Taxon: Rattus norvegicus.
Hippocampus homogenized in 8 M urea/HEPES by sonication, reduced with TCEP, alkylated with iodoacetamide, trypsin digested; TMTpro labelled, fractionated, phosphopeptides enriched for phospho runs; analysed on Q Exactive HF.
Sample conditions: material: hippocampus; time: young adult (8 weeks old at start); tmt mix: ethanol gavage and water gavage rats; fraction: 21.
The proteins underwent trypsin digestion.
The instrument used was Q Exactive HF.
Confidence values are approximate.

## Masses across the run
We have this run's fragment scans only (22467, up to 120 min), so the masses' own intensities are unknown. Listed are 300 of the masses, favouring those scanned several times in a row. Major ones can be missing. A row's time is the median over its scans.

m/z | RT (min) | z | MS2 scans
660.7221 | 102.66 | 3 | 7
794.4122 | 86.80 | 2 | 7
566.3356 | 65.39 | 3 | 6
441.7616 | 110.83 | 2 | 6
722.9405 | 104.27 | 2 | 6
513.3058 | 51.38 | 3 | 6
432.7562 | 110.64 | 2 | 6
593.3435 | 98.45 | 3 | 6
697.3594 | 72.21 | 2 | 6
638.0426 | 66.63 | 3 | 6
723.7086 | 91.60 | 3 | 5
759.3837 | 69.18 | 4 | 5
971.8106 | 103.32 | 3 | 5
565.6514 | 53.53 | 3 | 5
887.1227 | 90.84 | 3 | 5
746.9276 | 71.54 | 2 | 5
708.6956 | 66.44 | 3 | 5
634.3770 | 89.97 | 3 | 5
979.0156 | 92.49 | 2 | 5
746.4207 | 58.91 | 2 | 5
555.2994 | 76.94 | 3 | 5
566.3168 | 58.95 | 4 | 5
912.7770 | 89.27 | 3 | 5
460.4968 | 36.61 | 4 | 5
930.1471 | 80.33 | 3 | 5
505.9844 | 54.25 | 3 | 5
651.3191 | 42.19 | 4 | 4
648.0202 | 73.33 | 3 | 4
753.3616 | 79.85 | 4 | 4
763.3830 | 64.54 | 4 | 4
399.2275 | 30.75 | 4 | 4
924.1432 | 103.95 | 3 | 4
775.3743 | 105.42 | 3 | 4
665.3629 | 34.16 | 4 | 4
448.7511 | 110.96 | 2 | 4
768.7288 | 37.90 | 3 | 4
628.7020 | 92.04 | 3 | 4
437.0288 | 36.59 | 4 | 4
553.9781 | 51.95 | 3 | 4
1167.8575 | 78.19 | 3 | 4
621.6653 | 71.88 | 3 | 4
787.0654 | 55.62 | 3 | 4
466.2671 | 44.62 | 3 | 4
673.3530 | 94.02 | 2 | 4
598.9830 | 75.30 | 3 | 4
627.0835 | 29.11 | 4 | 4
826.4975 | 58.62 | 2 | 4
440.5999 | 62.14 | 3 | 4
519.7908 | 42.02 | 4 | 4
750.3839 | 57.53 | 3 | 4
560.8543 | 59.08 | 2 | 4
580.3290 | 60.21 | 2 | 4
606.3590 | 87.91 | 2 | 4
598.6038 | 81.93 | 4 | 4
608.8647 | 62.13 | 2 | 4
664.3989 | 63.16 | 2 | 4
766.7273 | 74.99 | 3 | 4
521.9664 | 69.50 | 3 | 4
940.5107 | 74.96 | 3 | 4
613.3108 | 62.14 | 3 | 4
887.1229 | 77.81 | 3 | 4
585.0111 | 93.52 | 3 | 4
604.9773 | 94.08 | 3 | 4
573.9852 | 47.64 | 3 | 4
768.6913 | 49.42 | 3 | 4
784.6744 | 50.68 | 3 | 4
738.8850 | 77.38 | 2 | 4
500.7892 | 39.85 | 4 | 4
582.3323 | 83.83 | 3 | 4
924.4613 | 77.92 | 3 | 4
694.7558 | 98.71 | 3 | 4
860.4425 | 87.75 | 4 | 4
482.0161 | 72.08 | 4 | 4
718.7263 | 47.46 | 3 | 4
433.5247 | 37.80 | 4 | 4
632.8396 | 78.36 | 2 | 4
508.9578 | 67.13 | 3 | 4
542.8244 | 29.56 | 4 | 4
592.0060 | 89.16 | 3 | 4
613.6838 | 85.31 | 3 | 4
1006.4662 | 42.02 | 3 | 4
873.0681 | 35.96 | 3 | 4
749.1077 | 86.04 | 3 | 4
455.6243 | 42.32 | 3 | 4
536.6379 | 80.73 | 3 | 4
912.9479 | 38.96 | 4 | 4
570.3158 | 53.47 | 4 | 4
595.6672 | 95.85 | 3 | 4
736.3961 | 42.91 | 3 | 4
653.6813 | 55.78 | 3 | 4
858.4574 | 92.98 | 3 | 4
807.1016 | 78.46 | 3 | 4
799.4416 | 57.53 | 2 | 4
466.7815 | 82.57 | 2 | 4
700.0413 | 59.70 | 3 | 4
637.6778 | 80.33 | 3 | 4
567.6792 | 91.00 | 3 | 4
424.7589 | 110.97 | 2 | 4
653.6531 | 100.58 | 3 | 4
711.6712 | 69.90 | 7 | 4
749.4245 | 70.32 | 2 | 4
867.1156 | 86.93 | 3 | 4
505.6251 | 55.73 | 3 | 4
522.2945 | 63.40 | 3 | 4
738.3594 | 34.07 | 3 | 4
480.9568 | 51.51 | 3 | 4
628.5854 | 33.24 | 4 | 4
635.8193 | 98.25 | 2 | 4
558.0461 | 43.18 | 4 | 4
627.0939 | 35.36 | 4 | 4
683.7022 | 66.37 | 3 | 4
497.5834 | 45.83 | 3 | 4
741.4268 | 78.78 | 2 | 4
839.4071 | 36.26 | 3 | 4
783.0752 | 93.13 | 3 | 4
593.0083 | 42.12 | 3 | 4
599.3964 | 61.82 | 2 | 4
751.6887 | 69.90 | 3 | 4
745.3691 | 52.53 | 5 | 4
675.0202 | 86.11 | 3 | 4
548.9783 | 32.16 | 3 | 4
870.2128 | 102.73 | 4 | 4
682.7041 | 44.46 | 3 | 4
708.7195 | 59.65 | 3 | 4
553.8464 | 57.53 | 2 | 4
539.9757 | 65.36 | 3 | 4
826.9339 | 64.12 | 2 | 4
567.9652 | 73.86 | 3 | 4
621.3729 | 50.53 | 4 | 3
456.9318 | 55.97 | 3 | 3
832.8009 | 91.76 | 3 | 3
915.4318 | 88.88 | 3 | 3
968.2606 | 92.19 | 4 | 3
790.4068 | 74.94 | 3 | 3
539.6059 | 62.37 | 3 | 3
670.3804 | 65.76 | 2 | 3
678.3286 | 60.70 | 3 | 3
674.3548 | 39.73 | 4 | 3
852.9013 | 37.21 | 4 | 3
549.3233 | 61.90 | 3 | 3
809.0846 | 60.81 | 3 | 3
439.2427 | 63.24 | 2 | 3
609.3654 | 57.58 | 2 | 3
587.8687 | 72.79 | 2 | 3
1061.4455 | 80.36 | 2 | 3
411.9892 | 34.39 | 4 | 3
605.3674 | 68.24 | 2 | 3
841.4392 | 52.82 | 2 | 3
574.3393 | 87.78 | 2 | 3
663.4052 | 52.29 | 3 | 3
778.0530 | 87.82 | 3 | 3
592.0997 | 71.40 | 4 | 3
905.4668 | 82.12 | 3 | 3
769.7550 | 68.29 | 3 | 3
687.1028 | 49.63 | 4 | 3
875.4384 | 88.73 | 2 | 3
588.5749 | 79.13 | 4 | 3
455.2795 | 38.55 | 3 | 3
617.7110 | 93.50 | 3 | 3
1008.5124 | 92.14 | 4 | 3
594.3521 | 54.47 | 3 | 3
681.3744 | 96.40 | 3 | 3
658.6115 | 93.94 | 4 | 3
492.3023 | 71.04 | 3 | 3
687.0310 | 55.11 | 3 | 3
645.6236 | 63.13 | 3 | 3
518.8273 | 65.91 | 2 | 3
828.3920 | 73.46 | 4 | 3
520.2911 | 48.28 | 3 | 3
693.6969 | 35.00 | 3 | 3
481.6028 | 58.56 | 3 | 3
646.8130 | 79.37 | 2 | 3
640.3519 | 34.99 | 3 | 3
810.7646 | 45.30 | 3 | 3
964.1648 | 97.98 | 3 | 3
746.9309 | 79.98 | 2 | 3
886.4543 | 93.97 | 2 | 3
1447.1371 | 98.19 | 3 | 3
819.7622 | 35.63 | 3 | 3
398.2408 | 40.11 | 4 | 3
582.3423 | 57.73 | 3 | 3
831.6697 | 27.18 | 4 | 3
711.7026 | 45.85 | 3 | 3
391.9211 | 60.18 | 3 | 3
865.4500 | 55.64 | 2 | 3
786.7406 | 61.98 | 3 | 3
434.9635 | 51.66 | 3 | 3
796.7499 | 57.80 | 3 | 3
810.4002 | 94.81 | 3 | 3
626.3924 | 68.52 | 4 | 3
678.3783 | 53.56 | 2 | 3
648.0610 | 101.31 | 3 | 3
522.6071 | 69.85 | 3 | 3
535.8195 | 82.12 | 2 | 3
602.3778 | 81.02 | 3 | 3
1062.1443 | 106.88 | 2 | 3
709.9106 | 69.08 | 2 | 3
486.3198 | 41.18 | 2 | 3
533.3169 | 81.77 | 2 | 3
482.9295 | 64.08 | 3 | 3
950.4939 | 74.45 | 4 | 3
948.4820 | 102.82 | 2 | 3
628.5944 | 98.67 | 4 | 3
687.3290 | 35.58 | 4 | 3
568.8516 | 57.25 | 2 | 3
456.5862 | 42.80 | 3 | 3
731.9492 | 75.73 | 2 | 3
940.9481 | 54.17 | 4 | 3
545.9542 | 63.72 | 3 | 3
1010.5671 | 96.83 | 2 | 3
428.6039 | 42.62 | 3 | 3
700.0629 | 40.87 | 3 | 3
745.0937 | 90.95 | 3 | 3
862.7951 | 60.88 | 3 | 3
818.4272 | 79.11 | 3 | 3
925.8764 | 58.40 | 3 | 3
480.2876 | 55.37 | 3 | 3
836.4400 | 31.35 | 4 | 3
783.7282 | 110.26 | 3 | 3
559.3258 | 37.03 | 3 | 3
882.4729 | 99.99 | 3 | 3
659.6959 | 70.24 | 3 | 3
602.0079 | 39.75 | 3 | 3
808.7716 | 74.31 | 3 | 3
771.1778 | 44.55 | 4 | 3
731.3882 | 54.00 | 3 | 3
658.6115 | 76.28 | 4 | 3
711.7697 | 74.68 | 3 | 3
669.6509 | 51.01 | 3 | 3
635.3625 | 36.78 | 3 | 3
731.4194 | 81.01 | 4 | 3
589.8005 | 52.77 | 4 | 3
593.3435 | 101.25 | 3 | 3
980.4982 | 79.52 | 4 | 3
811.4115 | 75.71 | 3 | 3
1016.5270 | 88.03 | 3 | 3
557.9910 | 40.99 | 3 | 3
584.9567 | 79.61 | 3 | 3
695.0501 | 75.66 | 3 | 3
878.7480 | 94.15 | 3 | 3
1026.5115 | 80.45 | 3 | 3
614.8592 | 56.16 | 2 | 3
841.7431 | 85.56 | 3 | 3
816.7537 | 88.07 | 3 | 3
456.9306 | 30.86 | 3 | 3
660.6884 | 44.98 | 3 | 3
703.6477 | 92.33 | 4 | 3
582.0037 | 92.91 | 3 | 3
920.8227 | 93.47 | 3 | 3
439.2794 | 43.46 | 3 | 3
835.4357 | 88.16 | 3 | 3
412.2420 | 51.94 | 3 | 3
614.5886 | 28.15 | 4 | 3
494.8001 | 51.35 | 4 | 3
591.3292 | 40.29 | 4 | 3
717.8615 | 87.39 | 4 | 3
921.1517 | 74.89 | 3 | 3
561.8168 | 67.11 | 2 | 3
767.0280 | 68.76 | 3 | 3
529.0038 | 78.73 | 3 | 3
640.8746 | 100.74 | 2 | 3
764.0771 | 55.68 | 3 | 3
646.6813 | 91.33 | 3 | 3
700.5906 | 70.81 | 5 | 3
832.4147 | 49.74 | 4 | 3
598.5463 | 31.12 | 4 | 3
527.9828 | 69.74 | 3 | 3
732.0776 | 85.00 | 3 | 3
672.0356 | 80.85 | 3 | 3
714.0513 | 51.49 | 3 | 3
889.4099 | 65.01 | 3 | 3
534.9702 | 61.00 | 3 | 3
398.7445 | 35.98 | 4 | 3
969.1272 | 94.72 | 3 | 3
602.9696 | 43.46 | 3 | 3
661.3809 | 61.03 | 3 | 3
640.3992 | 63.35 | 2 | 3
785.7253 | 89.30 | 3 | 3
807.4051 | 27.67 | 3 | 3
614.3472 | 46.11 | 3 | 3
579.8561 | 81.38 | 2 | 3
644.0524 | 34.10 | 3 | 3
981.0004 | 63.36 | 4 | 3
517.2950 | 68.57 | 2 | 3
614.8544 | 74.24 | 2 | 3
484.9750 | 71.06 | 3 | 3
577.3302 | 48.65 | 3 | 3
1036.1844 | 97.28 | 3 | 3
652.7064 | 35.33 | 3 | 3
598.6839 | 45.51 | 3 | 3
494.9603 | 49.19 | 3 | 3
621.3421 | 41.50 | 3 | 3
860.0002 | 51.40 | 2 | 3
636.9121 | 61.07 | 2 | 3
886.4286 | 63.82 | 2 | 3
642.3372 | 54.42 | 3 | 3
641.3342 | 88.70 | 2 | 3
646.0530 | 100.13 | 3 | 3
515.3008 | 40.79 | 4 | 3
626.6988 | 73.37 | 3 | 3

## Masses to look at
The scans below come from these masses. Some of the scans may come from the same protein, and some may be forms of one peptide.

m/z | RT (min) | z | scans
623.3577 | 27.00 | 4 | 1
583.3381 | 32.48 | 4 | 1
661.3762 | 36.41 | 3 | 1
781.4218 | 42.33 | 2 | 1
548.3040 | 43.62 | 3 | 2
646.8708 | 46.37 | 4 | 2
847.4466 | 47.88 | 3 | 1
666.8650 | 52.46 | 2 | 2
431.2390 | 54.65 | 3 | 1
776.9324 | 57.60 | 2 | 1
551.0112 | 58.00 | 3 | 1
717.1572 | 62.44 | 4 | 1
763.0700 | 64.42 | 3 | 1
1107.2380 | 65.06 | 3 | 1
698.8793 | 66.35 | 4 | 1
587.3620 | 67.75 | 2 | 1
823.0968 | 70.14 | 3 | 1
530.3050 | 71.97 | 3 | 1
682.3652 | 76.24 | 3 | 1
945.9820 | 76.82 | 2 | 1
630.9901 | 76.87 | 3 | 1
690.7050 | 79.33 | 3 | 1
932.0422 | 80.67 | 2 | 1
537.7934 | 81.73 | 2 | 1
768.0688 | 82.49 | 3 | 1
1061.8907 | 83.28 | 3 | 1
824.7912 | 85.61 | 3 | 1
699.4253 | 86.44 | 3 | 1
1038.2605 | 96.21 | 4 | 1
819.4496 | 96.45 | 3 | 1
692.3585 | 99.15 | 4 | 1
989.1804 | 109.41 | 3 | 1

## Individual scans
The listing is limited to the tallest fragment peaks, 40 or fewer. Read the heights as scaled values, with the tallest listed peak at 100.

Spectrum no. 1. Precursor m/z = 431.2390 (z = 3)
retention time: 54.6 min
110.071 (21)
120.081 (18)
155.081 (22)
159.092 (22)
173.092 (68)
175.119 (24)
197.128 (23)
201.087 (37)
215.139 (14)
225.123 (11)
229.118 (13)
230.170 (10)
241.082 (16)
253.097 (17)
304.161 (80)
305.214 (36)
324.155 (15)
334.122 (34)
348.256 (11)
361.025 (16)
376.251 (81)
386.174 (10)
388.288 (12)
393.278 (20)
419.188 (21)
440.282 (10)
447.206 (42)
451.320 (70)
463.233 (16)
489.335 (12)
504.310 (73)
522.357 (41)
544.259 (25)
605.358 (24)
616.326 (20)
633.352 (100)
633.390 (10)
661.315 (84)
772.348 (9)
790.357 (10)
Suggested sequence: WM[+15.9949]IPPEAK[+304.2071] [uncertain, 55%]; W[+15.9949]MIPPEAK[+304.2071] [uncertain, 45%]
Too few site-determining ions to place the modification firmly.
Explained peaks (best match): imm. W = 159.092 | whole tag = 305.214 | int PPE = 324.155 | b2 = 334.122 | b3 = 447.206 | y1 = 451.320 | y2 = 522.357 | b4 = 544.259 | y3-H2O = 633.390

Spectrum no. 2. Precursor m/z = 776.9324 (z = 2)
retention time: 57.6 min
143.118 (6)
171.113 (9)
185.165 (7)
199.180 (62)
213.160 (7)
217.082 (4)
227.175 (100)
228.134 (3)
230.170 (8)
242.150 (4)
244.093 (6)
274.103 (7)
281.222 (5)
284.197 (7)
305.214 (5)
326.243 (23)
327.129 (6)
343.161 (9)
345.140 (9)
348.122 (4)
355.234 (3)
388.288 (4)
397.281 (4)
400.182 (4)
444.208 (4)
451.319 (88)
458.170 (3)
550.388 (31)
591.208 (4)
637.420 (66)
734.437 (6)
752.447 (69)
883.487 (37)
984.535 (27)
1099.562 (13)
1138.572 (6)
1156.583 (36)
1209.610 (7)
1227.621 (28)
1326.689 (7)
Suggested sequence: ILVAGDTMDSVK[+304.2071] [secure, 99%]
Explained peaks: int VA-CO = 143.118 | int VA = 171.113 | int LV-CO = 185.165 | a2 = 199.180 | int LV = 213.160 | int DT = 217.082 | b2 = 227.175 | int VAG = 228.134 | int AGD = 244.093 | int GDT = 274.103 | int LVA = 284.197 | whole tag = 305.214 | b3 = 326.243 | int VAGD = 343.161 | int AGDT = 345.140 | int DTM = 348.122 | b4 = 397.281 | y1 = 451.319 | y2 = 550.388 | y3 = 637.420 | y4-H2O = 734.437 | y4 = 752.447 | y5 = 883.487 | y6 = 984.535 | y7 = 1099.562 | y8-H2O = 1138.572 | y8 = 1156.583 | y9-H2O = 1209.610 | y9 = 1227.621 | y10 = 1326.689

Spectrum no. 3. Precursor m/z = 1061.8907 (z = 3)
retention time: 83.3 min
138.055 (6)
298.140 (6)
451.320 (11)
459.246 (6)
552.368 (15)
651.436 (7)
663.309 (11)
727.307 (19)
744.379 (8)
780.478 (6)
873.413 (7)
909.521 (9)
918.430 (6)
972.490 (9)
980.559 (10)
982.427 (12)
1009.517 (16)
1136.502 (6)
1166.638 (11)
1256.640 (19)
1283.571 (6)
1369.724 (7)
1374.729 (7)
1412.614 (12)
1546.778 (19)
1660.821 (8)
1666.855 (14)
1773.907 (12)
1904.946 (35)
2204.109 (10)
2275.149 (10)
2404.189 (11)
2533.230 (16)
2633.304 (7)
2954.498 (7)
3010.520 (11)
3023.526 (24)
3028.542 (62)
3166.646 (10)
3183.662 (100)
Suggested sequence: [+304.2071]-SSQLNSARPEGDNIMIWAEEVTK[+304.2071] [secure, 99%]
Explained peaks: y1 = 451.320 | y2 = 552.368 | y3 = 651.436 | y4 = 780.478 | y5 = 909.521 | y6 = 980.559 | b16++ = 1009.517 | y7 = 1166.638 | b10 = 1374.729 | b12 = 1546.778 | b13 = 1660.821 | b14 = 1773.907 | b15 = 1904.946 | b17 = 2204.109 | b18 = 2275.149 | b19 = 2404.189 | b20 = 2533.230 | parent = 3183.662

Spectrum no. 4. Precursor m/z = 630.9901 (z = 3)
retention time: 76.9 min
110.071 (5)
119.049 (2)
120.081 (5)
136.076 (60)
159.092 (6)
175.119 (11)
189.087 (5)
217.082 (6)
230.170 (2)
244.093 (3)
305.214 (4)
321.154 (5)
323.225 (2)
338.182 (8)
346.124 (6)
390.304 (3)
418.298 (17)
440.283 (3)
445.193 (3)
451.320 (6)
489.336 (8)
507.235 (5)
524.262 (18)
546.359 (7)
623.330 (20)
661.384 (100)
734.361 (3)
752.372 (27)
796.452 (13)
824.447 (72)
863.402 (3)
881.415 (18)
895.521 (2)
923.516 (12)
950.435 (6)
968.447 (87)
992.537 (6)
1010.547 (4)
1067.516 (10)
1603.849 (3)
Suggested sequence: [+304.2071]-IAGDYVSEEVWYR [secure, 99%]
Explained peaks: imm. Y = 136.076 | imm. W = 159.092 | y1 = 175.119 | int SE-CO = 189.087 | int SE = 217.082 | int AGD = 244.093 | whole tag = 305.214 | y2-NH3 = 321.154 | y2 = 338.182 | int SEE = 346.124 | a1 = 390.304 | b1 = 418.298 | int VSEE = 445.193 | b2 = 489.336 | y3-NH3 = 507.235 | y3 = 524.262 | b3 = 546.359 | y4 = 623.330 | b4 = 661.384 | y5-H2O = 734.361 | y5 = 752.372 | a5 = 796.452 | b5 = 824.447 | y6-H2O = 863.402 | y6 = 881.415 | a6 = 895.521 | b6 = 923.516 | y7-H2O = 950.435 | y7 = 968.447 | b7-H2O = 992.537 | b7 = 1010.547 | y8 = 1067.516

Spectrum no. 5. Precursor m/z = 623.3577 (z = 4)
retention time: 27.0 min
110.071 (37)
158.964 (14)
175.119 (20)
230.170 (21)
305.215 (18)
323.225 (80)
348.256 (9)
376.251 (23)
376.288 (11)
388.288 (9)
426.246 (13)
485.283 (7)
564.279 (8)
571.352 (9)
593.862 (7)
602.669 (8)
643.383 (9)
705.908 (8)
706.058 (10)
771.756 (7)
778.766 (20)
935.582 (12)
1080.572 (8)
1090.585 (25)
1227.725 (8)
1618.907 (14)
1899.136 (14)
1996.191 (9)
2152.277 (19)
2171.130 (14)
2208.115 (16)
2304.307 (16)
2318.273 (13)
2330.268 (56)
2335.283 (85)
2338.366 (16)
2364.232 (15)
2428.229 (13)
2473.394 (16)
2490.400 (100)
Suggested sequence: no confident match

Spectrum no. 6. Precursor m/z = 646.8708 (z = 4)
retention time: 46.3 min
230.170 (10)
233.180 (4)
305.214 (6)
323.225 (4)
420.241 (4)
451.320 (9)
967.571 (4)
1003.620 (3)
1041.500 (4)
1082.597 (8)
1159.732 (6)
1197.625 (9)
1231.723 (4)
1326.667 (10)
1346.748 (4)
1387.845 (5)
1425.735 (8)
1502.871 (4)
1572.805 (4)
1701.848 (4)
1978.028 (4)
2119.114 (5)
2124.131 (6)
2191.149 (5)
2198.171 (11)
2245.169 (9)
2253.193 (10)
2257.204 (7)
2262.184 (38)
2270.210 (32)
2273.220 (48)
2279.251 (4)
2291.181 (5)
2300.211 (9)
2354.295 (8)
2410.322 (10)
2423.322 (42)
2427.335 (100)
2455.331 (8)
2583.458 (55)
Suggested sequence: [+304.2071]-DK[+304.2071]DDDEVFEK[+304.2071]K[+304.2071] [probable, 90%]
Explained peaks: whole tag = 305.214 | b1 = 420.241 | y1 = 451.320 | b3 = 967.571 | b4 = 1082.597 | y4 = 1159.732 | b5 = 1197.625 | b6 = 1326.667 | y6 = 1387.845 | b7 = 1425.735 | y7 = 1502.871 | b8 = 1572.805 | b9 = 1701.848

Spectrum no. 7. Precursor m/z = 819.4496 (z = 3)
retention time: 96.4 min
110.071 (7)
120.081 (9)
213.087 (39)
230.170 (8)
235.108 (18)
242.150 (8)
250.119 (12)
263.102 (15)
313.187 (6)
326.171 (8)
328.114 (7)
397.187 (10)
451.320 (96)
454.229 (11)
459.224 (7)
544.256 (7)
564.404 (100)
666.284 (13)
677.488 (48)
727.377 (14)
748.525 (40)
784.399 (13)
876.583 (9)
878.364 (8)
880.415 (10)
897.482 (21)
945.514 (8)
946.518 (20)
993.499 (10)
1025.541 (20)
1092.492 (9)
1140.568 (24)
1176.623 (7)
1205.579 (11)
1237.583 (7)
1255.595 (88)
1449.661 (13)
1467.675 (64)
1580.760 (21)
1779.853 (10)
Suggested sequence: DFLTLHGLQDDPDLQALLK[+304.2071] [secure, 99%]
Explained peaks: imm. H = 110.071 | imm. F = 120.081 | int DP = 213.087 | a2 = 235.108 | int LQ = 242.150 | b2 = 263.102 | int LQA = 313.187 | int PDL = 326.171 | int DDP = 328.114 | y1 = 451.320 | int PDLQ = 454.229 | b4-H2O = 459.224 | y2 = 564.404 | y3 = 677.488 | b6 = 727.377 | y4 = 748.525 | b7 = 784.399 | y5 = 876.583 | b8 = 897.482 | b9 = 1025.541 | b10 = 1140.568 | b11-H2O = 1237.583 | b11 = 1255.595 | b13-H2O = 1449.661 | b13 = 1467.675 | b14 = 1580.760 | b16 = 1779.853

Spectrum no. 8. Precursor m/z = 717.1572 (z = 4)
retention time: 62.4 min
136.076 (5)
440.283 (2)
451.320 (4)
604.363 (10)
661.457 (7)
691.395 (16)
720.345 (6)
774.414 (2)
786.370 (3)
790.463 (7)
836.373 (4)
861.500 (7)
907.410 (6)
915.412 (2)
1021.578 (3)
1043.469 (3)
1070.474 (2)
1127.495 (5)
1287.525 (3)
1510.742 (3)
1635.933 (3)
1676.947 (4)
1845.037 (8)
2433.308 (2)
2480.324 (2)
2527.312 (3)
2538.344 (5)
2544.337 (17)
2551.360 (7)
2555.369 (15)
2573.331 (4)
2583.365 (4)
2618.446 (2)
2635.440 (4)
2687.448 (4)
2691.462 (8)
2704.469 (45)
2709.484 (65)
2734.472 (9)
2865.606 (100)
Suggested sequence: [+304.2071]-SLSC[+57.0215]LRPAPPLRPSAALC[+57.0215]YK[+304.2071] [probable, 90%]
Explained peaks: imm. Y = 136.076 | y1 = 451.320 | y3 = 774.414 | b6 = 1021.578 | b12-NH3 = 1635.933 | y12 = 1676.947 | y14 = 1845.037 | parent = 2865.606

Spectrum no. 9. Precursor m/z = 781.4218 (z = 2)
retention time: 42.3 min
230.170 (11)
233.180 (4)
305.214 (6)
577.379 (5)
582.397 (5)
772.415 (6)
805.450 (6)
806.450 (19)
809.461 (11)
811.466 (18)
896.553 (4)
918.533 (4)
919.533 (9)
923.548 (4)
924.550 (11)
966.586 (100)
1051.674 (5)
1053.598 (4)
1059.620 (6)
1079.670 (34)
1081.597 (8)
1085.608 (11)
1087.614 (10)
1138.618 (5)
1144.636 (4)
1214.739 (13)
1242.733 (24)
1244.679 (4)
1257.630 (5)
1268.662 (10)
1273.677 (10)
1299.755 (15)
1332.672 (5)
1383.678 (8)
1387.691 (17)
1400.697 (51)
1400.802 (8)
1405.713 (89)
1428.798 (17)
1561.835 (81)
Suggested sequence: [+304.2071]-K[+304.2071]NDIYGED [secure, 98%]
Explained peaks: whole tag = 305.214 | parent-H2O++ = 772.415 | b3 = 966.586 | a4 = 1051.674 | b4 = 1079.670 | a5 = 1214.739 | b5 = 1242.733 | b6 = 1299.755 | a7 = 1400.802 | b7 = 1428.798 | parent = 1561.835

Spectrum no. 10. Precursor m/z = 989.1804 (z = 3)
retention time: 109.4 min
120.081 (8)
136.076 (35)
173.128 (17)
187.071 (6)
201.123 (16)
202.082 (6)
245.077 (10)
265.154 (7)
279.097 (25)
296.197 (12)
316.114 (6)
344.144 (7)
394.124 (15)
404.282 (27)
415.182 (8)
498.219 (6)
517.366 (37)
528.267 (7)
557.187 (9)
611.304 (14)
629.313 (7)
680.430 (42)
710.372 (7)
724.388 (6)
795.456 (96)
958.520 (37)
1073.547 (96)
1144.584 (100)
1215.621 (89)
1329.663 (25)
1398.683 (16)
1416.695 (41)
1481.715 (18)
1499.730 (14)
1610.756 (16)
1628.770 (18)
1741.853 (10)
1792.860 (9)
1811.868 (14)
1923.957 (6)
Suggested sequence: [+304.2071]-VLYDYDAANSTELSLLADEVITVF [probable, 90%]
Explained peaks: imm. F = 120.081 | imm. Y = 136.076 | int LS-CO = 173.128 | int DA = 187.071 | int LS = 201.123 | int NS = 202.082 | int DE = 245.077 | y2 = 265.154 | int YD = 279.097 | int ADE = 316.114 | int DEV = 344.144 | int DYD = 394.124 | b1 = 404.282 | int ADEV = 415.182 | b2 = 517.366 | int YDYD = 557.187 | b3 = 680.430 | b4 = 795.456 | b5 = 958.520 | b6 = 1073.547 | b7 = 1144.584 | b8 = 1215.621 | b9 = 1329.663 | b10-H2O = 1398.683 | b10 = 1416.695 | b11-H2O = 1499.730 | b12-H2O = 1628.770 | b13-H2O = 1741.853

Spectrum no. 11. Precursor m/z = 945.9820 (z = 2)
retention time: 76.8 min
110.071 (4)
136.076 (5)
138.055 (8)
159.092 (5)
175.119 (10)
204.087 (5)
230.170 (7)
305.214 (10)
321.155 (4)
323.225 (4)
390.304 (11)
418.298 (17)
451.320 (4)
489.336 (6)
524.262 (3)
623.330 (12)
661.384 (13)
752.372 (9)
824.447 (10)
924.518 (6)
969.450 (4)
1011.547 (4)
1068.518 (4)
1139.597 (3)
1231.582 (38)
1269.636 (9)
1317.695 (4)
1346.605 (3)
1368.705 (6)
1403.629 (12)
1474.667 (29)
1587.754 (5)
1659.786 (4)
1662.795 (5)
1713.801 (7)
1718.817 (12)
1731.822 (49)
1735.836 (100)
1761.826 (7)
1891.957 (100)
The same neutral mass as scan 4, at another charge and at about the same time. The peaks in common include scan 4's b1, b2, b4, b5, y1, y3, y4 and y5.
Suggested sequence: [+304.2071]-IAGDYVSEEVWYR [secure, 99%]
Explained peaks: imm. Y = 136.076 | imm. W = 159.092 | y1 = 175.119 | whole tag = 305.214 | y2-NH3 = 321.155 | a1 = 390.304 | b1 = 418.298 | b2 = 489.336 | y3 = 524.262 | y4 = 623.330 | b4 = 661.384 | y5 = 752.372 | b5 = 824.447 | b8 = 1139.597

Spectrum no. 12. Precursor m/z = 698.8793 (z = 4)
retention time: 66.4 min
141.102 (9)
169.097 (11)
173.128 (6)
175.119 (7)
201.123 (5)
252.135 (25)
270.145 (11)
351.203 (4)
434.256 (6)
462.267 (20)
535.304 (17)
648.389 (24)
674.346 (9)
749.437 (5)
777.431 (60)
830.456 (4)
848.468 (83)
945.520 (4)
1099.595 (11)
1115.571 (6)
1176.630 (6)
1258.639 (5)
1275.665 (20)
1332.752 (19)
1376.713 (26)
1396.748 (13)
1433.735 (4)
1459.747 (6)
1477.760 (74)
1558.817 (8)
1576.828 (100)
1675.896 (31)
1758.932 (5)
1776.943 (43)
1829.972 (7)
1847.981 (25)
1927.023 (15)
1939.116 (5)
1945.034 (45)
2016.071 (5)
Suggested sequence: [+304.2071]-ETLEAPATVVTTGSSLTRPDISSR [secure, 99%]
Explained peaks: int AP-CO = 141.102 | int AP = 169.097 | int TV-CO = 173.128 | y1 = 175.119 | int TV = 201.123 | int PAT-H2O = 252.135 | int PAT = 270.145 | b1 = 434.256 | y4 = 462.267 | b2 = 535.304 | b3 = 648.389 | y6 = 674.346 | a4 = 749.437 | b4 = 777.431 | b5 = 848.468 | b6 = 945.520 | b8-H2O = 1099.595 | y12-NH3 = 1258.639 | y12 = 1275.665 | y13 = 1376.713 | parent++ = 1396.748 | y14-H2O = 1459.747 | y14 = 1477.760 | y15-H2O = 1558.817 | y15 = 1576.828 | y16 = 1675.896 | y17-H2O = 1758.932 | y17 = 1776.943 | y18-H2O = 1829.972 | y18 = 1847.981 | y19-H2O = 1927.023 | y19 = 1945.034 | y20 = 2016.071

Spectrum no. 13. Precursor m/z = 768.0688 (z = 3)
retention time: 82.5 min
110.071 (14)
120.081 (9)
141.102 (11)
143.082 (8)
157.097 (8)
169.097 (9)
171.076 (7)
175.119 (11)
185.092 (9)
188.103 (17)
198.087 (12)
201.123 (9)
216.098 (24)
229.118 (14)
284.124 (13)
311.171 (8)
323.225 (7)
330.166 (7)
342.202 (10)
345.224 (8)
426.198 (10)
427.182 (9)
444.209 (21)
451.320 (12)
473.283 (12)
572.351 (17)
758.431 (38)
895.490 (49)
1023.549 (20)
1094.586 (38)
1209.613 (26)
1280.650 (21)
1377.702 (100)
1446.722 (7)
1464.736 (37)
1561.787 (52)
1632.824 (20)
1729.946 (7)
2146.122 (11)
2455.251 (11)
Suggested sequence: NTLDLIAPSPADAQHWVQGLR [secure, 99%]
Explained peaks: imm. H = 110.071 | int AP-CO = 141.102 | int PS-CO = 157.097 | int AP = 169.097 | y1 = 175.119 | int PS = 185.092 | a2 = 188.103 | b2-H2O = 198.087 | int LD-CO = 201.123 | b2 = 216.098 | int LD = 229.118 | int PAD = 284.124 | b3-H2O = 311.171 | int TLD = 330.166 | int LDL = 342.202 | y3 = 345.224 | b4-H2O = 426.198 | b4-NH3 = 427.182 | b4 = 444.209 | y4 = 473.283 | y5 = 572.351 | y6 = 758.431 | y7 = 895.490 | y8 = 1023.549 | y9 = 1094.586 | y10 = 1209.613 | y11 = 1280.650 | y12 = 1377.702 | y13-H2O = 1446.722 | y13 = 1464.736 | y14 = 1561.787 | y15 = 1632.824

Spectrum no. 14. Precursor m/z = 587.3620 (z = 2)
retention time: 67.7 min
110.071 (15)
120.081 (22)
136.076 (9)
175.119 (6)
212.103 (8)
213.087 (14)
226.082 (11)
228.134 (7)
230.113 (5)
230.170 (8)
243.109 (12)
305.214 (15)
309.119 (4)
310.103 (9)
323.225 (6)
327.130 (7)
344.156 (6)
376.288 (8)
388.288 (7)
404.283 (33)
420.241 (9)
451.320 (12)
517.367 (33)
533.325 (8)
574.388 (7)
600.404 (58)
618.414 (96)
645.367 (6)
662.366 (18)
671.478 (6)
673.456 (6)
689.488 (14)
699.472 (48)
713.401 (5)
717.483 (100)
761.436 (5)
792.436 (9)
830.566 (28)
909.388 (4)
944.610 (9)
Suggested sequence: not identified

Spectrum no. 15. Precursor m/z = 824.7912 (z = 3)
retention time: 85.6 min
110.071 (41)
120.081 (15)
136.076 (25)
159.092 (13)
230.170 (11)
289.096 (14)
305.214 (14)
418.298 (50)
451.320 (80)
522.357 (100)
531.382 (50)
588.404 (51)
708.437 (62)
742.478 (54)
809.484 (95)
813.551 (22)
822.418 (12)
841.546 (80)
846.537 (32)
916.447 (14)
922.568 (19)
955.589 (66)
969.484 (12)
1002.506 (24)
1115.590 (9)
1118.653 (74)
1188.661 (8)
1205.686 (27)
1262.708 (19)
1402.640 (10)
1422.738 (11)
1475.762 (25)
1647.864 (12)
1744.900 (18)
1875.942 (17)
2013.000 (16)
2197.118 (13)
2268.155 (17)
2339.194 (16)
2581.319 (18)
Suggested sequence: [+304.2071]-LLGPGVNYSGC[+57.0215]QITWAK[+304.2071] [secure, 99%]
Explained peaks: imm. Y = 136.076 | imm. W = 159.092 | int C[+57.0215]Q = 289.096 | whole tag = 305.214 | b1 = 418.298 | y1 = 451.320 | y2 = 522.357 | b2 = 531.382 | b3 = 588.404 | y3 = 708.437 | b5 = 742.478 | y4 = 809.484 | a6 = 813.551 | b6 = 841.546 | y5 = 922.568 | b7 = 955.589 | b8 = 1118.653 | b9-NH3 = 1188.661 | b9 = 1205.686 | b10 = 1262.708 | b11 = 1422.738

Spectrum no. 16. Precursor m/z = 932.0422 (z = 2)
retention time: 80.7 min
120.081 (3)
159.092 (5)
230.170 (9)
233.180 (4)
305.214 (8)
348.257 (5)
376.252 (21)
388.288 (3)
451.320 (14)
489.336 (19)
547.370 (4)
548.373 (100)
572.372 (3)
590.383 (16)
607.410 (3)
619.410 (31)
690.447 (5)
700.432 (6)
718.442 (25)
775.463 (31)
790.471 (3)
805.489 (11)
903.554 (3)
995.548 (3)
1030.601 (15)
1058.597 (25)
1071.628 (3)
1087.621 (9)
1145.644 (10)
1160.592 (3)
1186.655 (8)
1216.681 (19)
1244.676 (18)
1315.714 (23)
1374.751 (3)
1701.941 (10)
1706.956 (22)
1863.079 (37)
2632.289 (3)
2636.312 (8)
Suggested sequence: [+304.2071]-ALTQGPWWAPK[+304.2071] [secure, 99%]
Explained peaks: imm. W = 159.092 | whole tag = 305.214 | a1 = 348.257 | b1 = 376.252 | y1 = 451.320 | b2 = 489.336 | y2 = 548.373 | b3-H2O = 572.372 | b3 = 590.383 | y3 = 619.410 | a4 = 690.447 | b4-H2O = 700.432 | b4 = 718.442 | b5 = 775.463 | y4 = 805.489 | a7 = 1030.601 | b7 = 1058.597 | y7 = 1145.644 | a8 = 1216.681 | b8 = 1244.676 | b9 = 1315.714 | y9 = 1374.751 | parent = 1863.079

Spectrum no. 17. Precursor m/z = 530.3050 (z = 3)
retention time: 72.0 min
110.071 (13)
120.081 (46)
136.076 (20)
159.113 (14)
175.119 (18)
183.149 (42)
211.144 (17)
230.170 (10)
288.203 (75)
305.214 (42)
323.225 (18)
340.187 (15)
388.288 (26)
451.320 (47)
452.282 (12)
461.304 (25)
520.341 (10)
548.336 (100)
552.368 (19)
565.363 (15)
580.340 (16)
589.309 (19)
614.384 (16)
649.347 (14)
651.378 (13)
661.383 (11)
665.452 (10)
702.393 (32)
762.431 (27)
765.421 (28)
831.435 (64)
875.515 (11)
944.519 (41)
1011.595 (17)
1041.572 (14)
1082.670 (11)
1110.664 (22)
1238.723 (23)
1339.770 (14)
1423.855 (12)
Suggested sequence: DK[+304.2071]PLELWDIR [secure, 99%]
Explained peaks: y1 = 175.119 | y2 = 288.203 | whole tag = 305.214 | int PLE = 340.187 | a2 = 520.341 | b2 = 548.336 | y4 = 589.309 | y5 = 702.393 | y6 = 831.435 | y7 = 944.519 | y8 = 1041.572

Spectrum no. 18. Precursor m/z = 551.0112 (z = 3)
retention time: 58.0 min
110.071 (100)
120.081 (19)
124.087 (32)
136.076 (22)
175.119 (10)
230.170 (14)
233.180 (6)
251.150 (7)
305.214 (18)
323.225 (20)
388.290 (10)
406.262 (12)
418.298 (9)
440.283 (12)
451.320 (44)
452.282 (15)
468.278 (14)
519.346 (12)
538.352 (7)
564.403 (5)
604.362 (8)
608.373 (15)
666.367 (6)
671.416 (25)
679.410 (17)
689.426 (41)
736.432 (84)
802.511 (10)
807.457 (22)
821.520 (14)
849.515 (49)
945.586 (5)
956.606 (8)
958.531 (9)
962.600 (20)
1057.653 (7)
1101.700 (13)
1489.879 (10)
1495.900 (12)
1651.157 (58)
Suggested sequence: [+304.2071]-FVGAGIIHTK[+304.2071] [secure, 99%]
Explained peaks: imm. H = 110.071 | imm. F = 120.081 | int IH = 251.150 | whole tag = 305.214 | y1 = 451.320 | b1 = 452.282 | b3 = 608.373 | y3-H2O = 671.416 | b4 = 679.410 | y3 = 689.426 | b5 = 736.432 | y4 = 802.511 | a6 = 821.520 | b6 = 849.515 | b7 = 962.600

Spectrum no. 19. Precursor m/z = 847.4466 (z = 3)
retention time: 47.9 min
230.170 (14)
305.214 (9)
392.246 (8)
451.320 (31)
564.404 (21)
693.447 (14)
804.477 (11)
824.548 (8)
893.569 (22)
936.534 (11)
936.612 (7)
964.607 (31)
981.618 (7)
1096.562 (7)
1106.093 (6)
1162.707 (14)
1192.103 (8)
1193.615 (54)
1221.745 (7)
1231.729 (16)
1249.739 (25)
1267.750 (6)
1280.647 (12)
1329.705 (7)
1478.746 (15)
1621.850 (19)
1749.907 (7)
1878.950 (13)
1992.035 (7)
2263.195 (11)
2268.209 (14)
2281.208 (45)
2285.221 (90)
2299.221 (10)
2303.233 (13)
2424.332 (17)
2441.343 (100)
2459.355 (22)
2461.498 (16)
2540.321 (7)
Suggested sequence: [+304.2071]-SK[+304.2071]S[+79.9663]APTSPC[+57.0215]DQELK[+304.2071] [probable, 95%]
Explained peaks: whole tag = 305.214 | b1 = 392.246 | y1 = 451.320 | y2 = 564.404 | y3 = 693.447 | y4-NH3 = 804.477 | b2 = 824.548 | b3-H3PO4 = 893.569 | y5 = 936.534 | b4-H3PO4 = 964.607 | y6 = 1096.562 | b6-H3PO4 = 1162.707 | y7 = 1193.615 | b7-H3PO4 = 1249.739 | y8 = 1280.647 | b7-H2O = 1329.705 | y10 = 1478.746 | b10-H3PO4 = 1621.850 | b11-H3PO4 = 1749.907 | b12-H3PO4 = 1878.950 | b13-H3PO4 = 1992.035 | parent = 2540.321

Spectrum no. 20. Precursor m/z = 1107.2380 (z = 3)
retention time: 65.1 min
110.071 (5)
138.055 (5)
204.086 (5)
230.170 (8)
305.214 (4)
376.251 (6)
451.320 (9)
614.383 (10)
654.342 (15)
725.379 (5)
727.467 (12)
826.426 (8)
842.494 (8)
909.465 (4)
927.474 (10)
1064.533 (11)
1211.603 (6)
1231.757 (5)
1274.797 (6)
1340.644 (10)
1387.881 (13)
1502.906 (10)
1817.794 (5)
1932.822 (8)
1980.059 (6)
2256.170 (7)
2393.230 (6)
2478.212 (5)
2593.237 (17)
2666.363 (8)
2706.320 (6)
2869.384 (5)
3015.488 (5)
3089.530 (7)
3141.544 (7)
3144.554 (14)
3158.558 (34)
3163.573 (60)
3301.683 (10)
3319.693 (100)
Suggested sequence: [+304.2071]-AYDATTHFETTC[+57.0215]DDIK[+304.2071]DIYK[+304.2071] [secure, 99%]
Explained peaks: imm. H = 110.071 | whole tag = 305.214 | b1 = 376.251 | y1 = 451.320 | y2 = 614.383 | b3 = 654.342 | b4 = 725.379 | y3 = 727.467 | b5 = 826.426 | y4 = 842.494 | b6-H2O = 909.465 | b6 = 927.474 | b7 = 1064.533 | b8 = 1211.603 | y5 = 1274.797 | b9 = 1340.644 | y6 = 1387.881 | y7 = 1502.906 | b13 = 1817.794 | b14 = 1932.822 | y11 = 1980.059 | y13 = 2256.170 | y14 = 2393.230 | b16 = 2478.212 | b17 = 2593.237 | y17 = 2666.363 | b18 = 2706.320 | b19 = 2869.384 | parent = 3319.693

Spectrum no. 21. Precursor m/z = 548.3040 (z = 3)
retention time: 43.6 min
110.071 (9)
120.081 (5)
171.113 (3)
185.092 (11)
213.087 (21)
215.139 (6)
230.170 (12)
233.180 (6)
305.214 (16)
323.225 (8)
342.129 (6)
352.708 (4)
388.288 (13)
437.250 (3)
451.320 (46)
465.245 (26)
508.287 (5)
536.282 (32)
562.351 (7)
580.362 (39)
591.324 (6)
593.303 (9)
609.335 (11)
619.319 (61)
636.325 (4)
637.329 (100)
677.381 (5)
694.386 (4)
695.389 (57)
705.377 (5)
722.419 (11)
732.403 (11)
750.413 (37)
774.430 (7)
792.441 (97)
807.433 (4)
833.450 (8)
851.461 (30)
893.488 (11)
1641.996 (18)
Suggested sequence: [+304.2071]-C[+57.0215]ATITPDEK[+304.2071] [secure, 99%]
Explained peaks: int PD-CO = 185.092 | int PD = 213.087 | int TI = 215.139 | whole tag = 305.214 | int PDE = 342.129 | a1 = 437.250 | y1 = 451.320 | b1 = 465.245 | a2 = 508.287 | b2 = 536.282 | y2-H2O = 562.351 | y2 = 580.362 | a3 = 609.335 | b3-H2O = 619.319 | b3 = 637.329 | y3-H2O = 677.381 | y3 = 695.389 | a4 = 722.419 | b4-H2O = 732.403 | b4 = 750.413 | y4-H2O = 774.430 | y4 = 792.441 | b5-H2O = 833.450 | b5 = 851.461 | y5 = 893.488

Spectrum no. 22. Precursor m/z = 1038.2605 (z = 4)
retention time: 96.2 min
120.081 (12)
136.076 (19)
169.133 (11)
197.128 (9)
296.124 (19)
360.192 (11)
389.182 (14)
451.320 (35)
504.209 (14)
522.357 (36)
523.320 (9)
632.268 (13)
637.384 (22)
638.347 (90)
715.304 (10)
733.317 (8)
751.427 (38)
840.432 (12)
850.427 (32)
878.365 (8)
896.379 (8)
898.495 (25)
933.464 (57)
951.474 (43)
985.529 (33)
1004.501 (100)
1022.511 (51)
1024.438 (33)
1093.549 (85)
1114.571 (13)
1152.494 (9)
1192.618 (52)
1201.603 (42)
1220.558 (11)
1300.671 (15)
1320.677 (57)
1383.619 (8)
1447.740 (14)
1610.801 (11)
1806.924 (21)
Suggested sequence: [+304.2071]-AFDPDTAAVQPYQDQTYQPVYFVSESFNDAK[+304.2071] [secure, 99%]
Explained peaks: imm. F = 120.081 | imm. Y = 136.076 | int PV-CO = 169.133 | int PV = 197.128 | int PVY = 360.192 | int QPY = 389.182 | y1 = 451.320 | int PYQD = 504.209 | y2 = 522.357 | b2 = 523.320 | int PYQDQ = 632.268 | y3 = 637.384 | b3 = 638.347 | int PYQDQT = 733.317 | y4 = 751.427 | b5 = 850.427 | y5 = 898.495 | b6-H2O = 933.464 | b6 = 951.474 | y6 = 985.529 | b7-H2O = 1004.501 | b7 = 1022.511 | b8 = 1093.549 | y7 = 1114.571 | b9 = 1192.618 | y8 = 1201.603 | y9 = 1300.671 | b10 = 1320.677 | y10 = 1447.740 | y11 = 1610.801 | y13 = 1806.924

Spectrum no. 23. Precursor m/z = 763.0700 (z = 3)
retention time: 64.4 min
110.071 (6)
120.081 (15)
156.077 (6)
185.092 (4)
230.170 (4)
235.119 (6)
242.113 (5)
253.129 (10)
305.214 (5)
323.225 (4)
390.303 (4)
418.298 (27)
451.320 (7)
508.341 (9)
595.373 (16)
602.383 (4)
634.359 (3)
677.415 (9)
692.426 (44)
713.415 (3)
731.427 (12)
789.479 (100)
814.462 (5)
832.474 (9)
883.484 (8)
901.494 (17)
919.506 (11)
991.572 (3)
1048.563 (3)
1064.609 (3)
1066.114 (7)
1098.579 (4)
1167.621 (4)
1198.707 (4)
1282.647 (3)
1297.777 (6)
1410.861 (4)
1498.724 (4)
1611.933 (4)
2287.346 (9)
Suggested sequence: [+304.2071]-LPSETSFTDSEPPSGK[+304.2071] [secure, 99%]
Explained peaks: imm. F = 120.081 | int PS = 185.092 | int PSG = 242.113 | whole tag = 305.214 | a1 = 390.303 | b1 = 418.298 | y1 = 451.320 | y2 = 508.341 | y3 = 595.373 | b3 = 602.383 | y4 = 692.426 | b4-H2O = 713.415 | b4 = 731.427 | y5 = 789.479 | b5-H2O = 814.462 | b5 = 832.474 | b6-H2O = 901.494 | b6 = 919.506 | b7-H2O = 1048.563 | b8 = 1167.621 | b9 = 1282.647 | b11 = 1498.724

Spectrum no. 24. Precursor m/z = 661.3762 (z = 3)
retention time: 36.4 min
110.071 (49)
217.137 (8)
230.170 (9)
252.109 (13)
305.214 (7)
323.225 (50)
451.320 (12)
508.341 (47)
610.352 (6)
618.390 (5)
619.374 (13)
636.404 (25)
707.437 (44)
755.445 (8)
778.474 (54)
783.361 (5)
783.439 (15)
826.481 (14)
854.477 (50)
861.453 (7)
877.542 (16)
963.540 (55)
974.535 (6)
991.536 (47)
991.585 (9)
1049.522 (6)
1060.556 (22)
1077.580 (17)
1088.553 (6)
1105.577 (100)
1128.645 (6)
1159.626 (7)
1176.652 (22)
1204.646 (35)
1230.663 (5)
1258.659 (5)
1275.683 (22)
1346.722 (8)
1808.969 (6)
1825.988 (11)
Suggested sequence: [+304.2071]-MISFAHNVAAQGK[+304.2071] [secure, 99%]
Explained peaks: imm. H = 110.071 | int HN = 252.109 | whole tag = 305.214 | y1 = 451.320 | y2 = 508.341 | y3-H2O = 618.390 | y3-NH3 = 619.374 | y3 = 636.404 | y4 = 707.437 | a4 = 755.445 | y5 = 778.474 | b4 = 783.439 | a5 = 826.481 | b5 = 854.477 | y6 = 877.542 | a6 = 963.540 | b6 = 991.536 | y7 = 991.585 | a7 = 1077.580 | b7-NH3 = 1088.553 | b7 = 1105.577 | y8 = 1128.645 | a8 = 1176.652 | b8 = 1204.646 | b9-NH3 = 1258.659 | b9 = 1275.683 | b10 = 1346.722

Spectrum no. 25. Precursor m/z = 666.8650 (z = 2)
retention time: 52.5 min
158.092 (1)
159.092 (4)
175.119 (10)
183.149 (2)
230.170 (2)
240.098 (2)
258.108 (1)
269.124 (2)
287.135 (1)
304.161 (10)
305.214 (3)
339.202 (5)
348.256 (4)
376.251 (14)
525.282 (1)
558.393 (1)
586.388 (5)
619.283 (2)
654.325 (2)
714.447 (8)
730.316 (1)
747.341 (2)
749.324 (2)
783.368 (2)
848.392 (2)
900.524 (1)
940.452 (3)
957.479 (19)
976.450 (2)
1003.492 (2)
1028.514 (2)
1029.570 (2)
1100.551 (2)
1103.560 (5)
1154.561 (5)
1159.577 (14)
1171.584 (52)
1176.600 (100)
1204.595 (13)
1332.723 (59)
Suggested sequence: [+304.2071]-APIQWEER [secure, 99%]
Explained peaks: y1-NH3 = 158.092 | imm. W = 159.092 | y1 = 175.119 | y2-NH3 = 287.135 | y2 = 304.161 | whole tag = 305.214 | int PIQ = 339.202 | a1 = 348.256 | b1 = 376.251 | int PIQW = 525.282 | a3 = 558.393 | b3 = 586.388 | y4 = 619.283 | int PIQWE = 654.325 | b4 = 714.447 | y5-NH3 = 730.316 | y5 = 747.341 | int PIQWEE = 783.368 | b5 = 900.524 | y7-NH3 = 940.452 | y7 = 957.479 | b6 = 1029.570 | parent = 1332.723

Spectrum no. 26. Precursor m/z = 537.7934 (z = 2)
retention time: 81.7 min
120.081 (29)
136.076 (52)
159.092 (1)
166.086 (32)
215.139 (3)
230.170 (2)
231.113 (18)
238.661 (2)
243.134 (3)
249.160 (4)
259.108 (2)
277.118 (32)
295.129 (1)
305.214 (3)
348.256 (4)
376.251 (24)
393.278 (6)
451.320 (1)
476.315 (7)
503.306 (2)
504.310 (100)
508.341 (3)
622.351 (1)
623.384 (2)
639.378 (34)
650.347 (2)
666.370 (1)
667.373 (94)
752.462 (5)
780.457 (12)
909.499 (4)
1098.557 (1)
Suggested sequence: [+304.2071]-GAAYIEF [uncertain, 60%]; something unlisted [uncertain, 40%]
Explained peaks: imm. F = 120.081 | imm. Y = 136.076 | y1 = 166.086 | int IE-CO = 215.139 | int IE = 243.134 | y2-H2O = 277.118 | y2 = 295.129 | whole tag = 305.214 | a3 = 476.315 | b3 = 504.310 | a4 = 639.378 | b4 = 667.373 | a5 = 752.462 | b5 = 780.457 | b6 = 909.499

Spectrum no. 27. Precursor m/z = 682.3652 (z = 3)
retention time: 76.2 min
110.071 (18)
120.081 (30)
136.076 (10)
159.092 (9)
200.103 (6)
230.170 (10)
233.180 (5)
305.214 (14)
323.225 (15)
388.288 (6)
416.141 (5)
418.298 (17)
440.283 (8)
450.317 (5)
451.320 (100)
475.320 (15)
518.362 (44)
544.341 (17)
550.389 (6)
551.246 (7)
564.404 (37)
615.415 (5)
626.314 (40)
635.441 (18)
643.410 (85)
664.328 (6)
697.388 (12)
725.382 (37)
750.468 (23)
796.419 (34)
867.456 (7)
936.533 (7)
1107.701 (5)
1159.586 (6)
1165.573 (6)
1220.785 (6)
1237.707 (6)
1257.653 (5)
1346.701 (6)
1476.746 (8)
Suggested sequence: [+304.2071]-LGC[+47.9847]VAAQNGEDAIK[+304.2071] [probable, 90%]
Explained peaks: int AQ = 200.103 | whole tag = 305.214 | int NGED = 416.141 | b1 = 418.298 | y1 = 451.320 | b2 = 475.320 | y2 = 564.404 | b3 = 626.314 | y3 = 635.441 | a4 = 697.388 | b4 = 725.382 | y4 = 750.468 | b5 = 796.419 | b6 = 867.456 | y6 = 936.533

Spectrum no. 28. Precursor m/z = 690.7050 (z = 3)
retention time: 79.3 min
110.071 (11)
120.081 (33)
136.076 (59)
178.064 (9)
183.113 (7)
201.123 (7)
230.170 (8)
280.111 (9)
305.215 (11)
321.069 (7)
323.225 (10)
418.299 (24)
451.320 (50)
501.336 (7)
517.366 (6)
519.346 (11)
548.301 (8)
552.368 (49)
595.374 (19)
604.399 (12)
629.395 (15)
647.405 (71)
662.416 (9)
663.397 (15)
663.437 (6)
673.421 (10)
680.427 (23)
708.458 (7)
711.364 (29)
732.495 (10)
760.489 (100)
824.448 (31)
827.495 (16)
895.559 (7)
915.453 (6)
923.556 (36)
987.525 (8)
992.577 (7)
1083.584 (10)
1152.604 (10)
Suggested sequence: [+304.2071]-LTQLYC[+57.0215]C[+57.0215]FQTK[+304.2071] [secure, 99%]
Explained peaks: imm. F = 120.081 | imm. Y = 136.076 | whole tag = 305.215 | int C[+57.0215]C[+57.0215] = 321.069 | b1 = 418.299 | y1 = 451.320 | b2-H2O = 501.336 | b2 = 519.346 | y2 = 552.368 | b3-H2O = 629.395 | b3 = 647.405 | y3-H2O = 662.416 | y3-NH3 = 663.397 | y3 = 680.427 | a4 = 732.495 | b4 = 760.489 | y4 = 827.495 | a5 = 895.559 | b5 = 923.556 | y5 = 987.525 | b6 = 1083.584

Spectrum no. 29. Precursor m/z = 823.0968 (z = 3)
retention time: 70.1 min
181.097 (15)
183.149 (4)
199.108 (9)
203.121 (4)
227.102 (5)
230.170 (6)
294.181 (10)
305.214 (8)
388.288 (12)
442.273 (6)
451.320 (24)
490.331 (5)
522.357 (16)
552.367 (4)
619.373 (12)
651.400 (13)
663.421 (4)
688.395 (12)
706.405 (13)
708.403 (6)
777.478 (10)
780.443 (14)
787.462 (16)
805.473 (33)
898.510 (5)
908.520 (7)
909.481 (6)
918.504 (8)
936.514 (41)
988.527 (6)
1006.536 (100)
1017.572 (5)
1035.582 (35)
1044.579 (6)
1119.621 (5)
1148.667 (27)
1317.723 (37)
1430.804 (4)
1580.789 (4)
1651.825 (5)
Compared with scan 28, the neutral mass is about 397.18 Da heavier. The peaks in common include scan 28's y1 and y2. Shifted by that mass: scan 28's b3 to 1044.579 (b6 here).
Suggested sequence: [+304.2071]-HPYLTQLYC[+57.0215]C[+57.0215]FQTK[+304.2071] [probable, 90%]
Explained peaks: whole tag = 305.214 | b1 = 442.273 | y1 = 451.320 | y2 = 552.367 | b5-H2O = 898.510 | b6 = 1044.579

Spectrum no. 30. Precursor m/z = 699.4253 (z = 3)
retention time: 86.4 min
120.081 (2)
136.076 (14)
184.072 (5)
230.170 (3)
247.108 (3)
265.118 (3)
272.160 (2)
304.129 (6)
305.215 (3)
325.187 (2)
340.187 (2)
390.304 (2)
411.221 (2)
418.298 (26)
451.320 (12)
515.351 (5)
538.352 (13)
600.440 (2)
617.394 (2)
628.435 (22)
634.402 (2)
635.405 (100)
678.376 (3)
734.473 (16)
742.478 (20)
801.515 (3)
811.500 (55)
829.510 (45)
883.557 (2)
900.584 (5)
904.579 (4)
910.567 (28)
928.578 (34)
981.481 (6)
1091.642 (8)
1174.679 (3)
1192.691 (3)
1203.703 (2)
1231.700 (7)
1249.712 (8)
Suggested sequence: [+304.2071]-LPINSVYTGIVPSK[+304.2071] [secure, 99%]
Explained peaks: imm. Y = 136.076 | int YT-H2O = 247.108 | int YT = 265.118 | int TGI = 272.160 | whole tag = 305.215 | int PIN = 325.187 | a1 = 390.304 | b1 = 418.298 | y1 = 451.320 | b2 = 515.351 | y2 = 538.352 | a3 = 600.440 | y3-H2O = 617.394 | b3 = 628.435 | y3 = 635.405 | y4 = 734.473 | b4 = 742.478 | a5 = 801.515 | b5-H2O = 811.500 | b5 = 829.510 | a6 = 900.584 | y6 = 904.579 | b6-H2O = 910.567 | b6 = 928.578 | b7 = 1091.642 | b8-H2O = 1174.679 | b8 = 1192.691 | b9-H2O = 1231.700 | b9 = 1249.712

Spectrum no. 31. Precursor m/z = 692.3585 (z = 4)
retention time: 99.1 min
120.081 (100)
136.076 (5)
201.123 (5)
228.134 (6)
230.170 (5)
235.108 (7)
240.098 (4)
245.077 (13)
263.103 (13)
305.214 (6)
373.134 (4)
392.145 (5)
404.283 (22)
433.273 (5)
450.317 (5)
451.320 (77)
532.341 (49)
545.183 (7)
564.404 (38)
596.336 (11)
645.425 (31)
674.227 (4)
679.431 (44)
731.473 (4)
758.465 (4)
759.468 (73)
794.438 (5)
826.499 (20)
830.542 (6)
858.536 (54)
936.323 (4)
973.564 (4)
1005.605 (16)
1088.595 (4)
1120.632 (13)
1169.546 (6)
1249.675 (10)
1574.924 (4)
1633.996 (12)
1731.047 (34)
Suggested sequence: [+304.2071]-VQLNVFDEQGDEDFFDLK[+304.2071] [secure, 99%]
Explained peaks: imm. F = 120.081 | int LN = 228.134 | int FD-CO = 235.108 | int DE = 245.077 | int FD = 263.103 | whole tag = 305.214 | int DEQ = 373.134 | int FDE = 392.145 | b1 = 404.283 | y1 = 451.320 | b2 = 532.341 | y2 = 564.404 | b3 = 645.425 | y3 = 679.431 | a4 = 731.473 | b4 = 759.468 | y4 = 826.499 | a5 = 830.542 | b5 = 858.536 | y5 = 973.564 | b6 = 1005.605 | y6 = 1088.595 | b7 = 1120.632 | b8 = 1249.675

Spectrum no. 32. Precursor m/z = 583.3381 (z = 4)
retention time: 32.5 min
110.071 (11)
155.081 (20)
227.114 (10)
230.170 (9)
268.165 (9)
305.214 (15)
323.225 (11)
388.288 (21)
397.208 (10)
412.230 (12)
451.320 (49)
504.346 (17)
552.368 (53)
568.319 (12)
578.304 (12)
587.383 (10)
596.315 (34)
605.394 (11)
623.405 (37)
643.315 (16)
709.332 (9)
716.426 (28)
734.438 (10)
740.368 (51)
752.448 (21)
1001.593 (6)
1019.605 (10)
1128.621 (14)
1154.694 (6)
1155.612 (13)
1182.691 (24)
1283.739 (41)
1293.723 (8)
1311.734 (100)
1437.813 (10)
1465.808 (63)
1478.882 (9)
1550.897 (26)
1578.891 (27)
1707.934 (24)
Suggested sequence: SRPAPSPGK[+304.2071]EPGLEATK[+304.2071] [secure, 99%]
Explained peaks: int PG = 155.081 | b2-NH3 = 227.114 | int PGL = 268.165 | whole tag = 305.214 | int EPGL = 397.208 | b4 = 412.230 | y1 = 451.320 | y2 = 552.368 | a6 = 568.319 | b6-H2O = 578.304 | int PGK[+304.2071] = 587.383 | b6 = 596.315 | y3-H2O = 605.394 | y3 = 623.405 | int PGK[+304.2071]E = 716.426 | y4-H2O = 734.438 | y4 = 752.448 | y7-H2O = 1001.593 | y7 = 1019.605 | a9 = 1154.694 | b9 = 1182.691 | a10 = 1283.739 | b10-H2O = 1293.723 | b10 = 1311.734 | a12 = 1437.813 | b12 = 1465.808 | a13 = 1550.897 | b13 = 1578.891 | b14 = 1707.934

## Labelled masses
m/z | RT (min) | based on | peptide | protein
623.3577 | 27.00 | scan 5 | unlabelled | -
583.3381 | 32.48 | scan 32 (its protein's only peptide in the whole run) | SRPAPSPGK[+304.2071]EPGLEATK[+304.2071] | Mical3 (rests on one peptide)
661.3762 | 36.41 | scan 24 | [+304.2071]-MISFAHNVAAQGK[+304.2071] | Gdi2
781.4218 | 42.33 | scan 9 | [+304.2071]-K[+304.2071]NDIYGED | Gdi2
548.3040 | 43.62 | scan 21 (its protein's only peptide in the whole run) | [+304.2071]-C[+57.0215]ATITPDEK[+304.2071] | Idh1 (rests on one peptide)
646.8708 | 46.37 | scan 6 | [+304.2071]-DK[+304.2071]DDDEVFEK[+304.2071]K[+304.2071] | Eif4g1
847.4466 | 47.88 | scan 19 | [+304.2071]-SK[+304.2071]S[+79.9663]APTSPC[+57.0215]DQELK[+304.2071] | Prkce
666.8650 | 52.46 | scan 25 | [+304.2071]-APIQWEER | Idh3a
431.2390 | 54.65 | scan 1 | WM[+15.9949]IPPEAK[+304.2071] (site uncertain) | Idh3a
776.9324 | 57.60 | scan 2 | ILVAGDTMDSVK[+304.2071] | Ap2a2
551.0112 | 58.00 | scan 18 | [+304.2071]-FVGAGIIHTK[+304.2071] | Ap2a2
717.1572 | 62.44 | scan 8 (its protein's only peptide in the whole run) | [+304.2071]-SLSC[+57.0215]LRPAPPLRPSAALC[+57.0215]YK[+304.2071] | Arhgef7 (rests on one peptide)
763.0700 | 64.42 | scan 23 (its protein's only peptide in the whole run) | [+304.2071]-LPSETSFTDSEPPSGK[+304.2071] | Rapgef1 (rests on one peptide)
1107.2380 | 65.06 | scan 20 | [+304.2071]-AYDATTHFETTC[+57.0215]DDIK[+304.2071]DIYK[+304.2071] | Gdi2
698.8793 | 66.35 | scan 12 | [+304.2071]-ETLEAPATVVTTGSSLTRPDISSR | Mavs
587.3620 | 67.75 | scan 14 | unlabelled | -
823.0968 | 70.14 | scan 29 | [+304.2071]-HPYLTQLYC[+57.0215]C[+57.0215]FQTK[+304.2071] | Prkce
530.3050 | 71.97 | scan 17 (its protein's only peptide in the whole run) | DK[+304.2071]PLELWDIR | Wdr11 (rests on one peptide)
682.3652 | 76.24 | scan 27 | [+304.2071]-LGC[+47.9847]VAAQNGEDAIK[+304.2071] | Prkce
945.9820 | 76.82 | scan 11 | [+304.2071]-IAGDYVSEEVWYR | Ap2a2
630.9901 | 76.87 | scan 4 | [+304.2071]-IAGDYVSEEVWYR | Ap2a2
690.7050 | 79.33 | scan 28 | [+304.2071]-LTQLYC[+57.0215]C[+57.0215]FQTK[+304.2071] | Prkce
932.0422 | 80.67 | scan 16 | [+304.2071]-ALTQGPWWAPK[+304.2071] | a variant or close relative of Plcd1
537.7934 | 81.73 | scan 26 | [+304.2071]-GAAYIEF (uncertain) | -
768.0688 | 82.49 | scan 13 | NTLDLIAPSPADAQHWVQGLR | Plcd1
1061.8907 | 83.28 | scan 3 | [+304.2071]-SSQLNSARPEGDNIMIWAEEVTK[+304.2071] | Sh3glb1
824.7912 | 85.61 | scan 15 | [+304.2071]-LLGPGVNYSGC[+57.0215]QITWAK[+304.2071] | Stat3
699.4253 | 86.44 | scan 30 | [+304.2071]-LPINSVYTGIVPSK[+304.2071] | Mavs
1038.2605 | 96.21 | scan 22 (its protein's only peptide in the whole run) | [+304.2071]-AFDPDTAAVQPYQDQTYQPVYFVSESFNDAK[+304.2071] | Th (rests on one peptide)
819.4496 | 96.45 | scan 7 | DFLTLHGLQDDPDLQALLK[+304.2071] | Plcd1
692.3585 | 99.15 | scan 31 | [+304.2071]-VQLNVFDEQGDEDFFDLK[+304.2071] | Diaph1
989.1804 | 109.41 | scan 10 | [+304.2071]-VLYDYDAANSTELSLLADEVITVF | Sh3glb1

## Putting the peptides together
- Scans 1 and 25: 2 peptides of Isocitrate dehydrogenase [NAD] subunit alpha, mitochondrial (Idh3a, Q99NA5). These scans cover residues 59-66 and 78-85 of its 366 residues.
- Scans 2, 4, 11 and 18: 3 peptides of AP-2 complex subunit alpha-2 (Ap2a2, P18484). These scans cover residues 154-165, 451-463 and 887-896 of its 938 residues.
- Scans 3 and 10: 2 peptides of Endophilin-B1 (Sh3glb1, A6HW96). These scans cover residues 130-152 and 274-297 of its 327 residues.
- Scans 7, 13 and 16: 3 peptides of 1-phosphatidylinositol 4,5-bisphosphate phosphodiesterase delta-1 (Plcd1, P10688) or of its close relatives.
- Scans 9, 20 and 24: 3 peptides of Rab GDP dissociation inhibitor beta (Gdi2, P50399). These scans cover residues 336-348, 403-422 and 438-445 of its 445 residues.
- Scans 12 and 30: 2 peptides of Mitochondrial antiviral-signaling protein (Mavs, Q66HG9). These scans cover residues 329-342 and 366-389 of its 507 residues.
- Scans 19, 27, 28 and 29: 4 peptides of Protein kinase C epsilon type (Prkce, P09216). These scans cover residues 344-357, 466-479 and 650-663 of its 737 residues.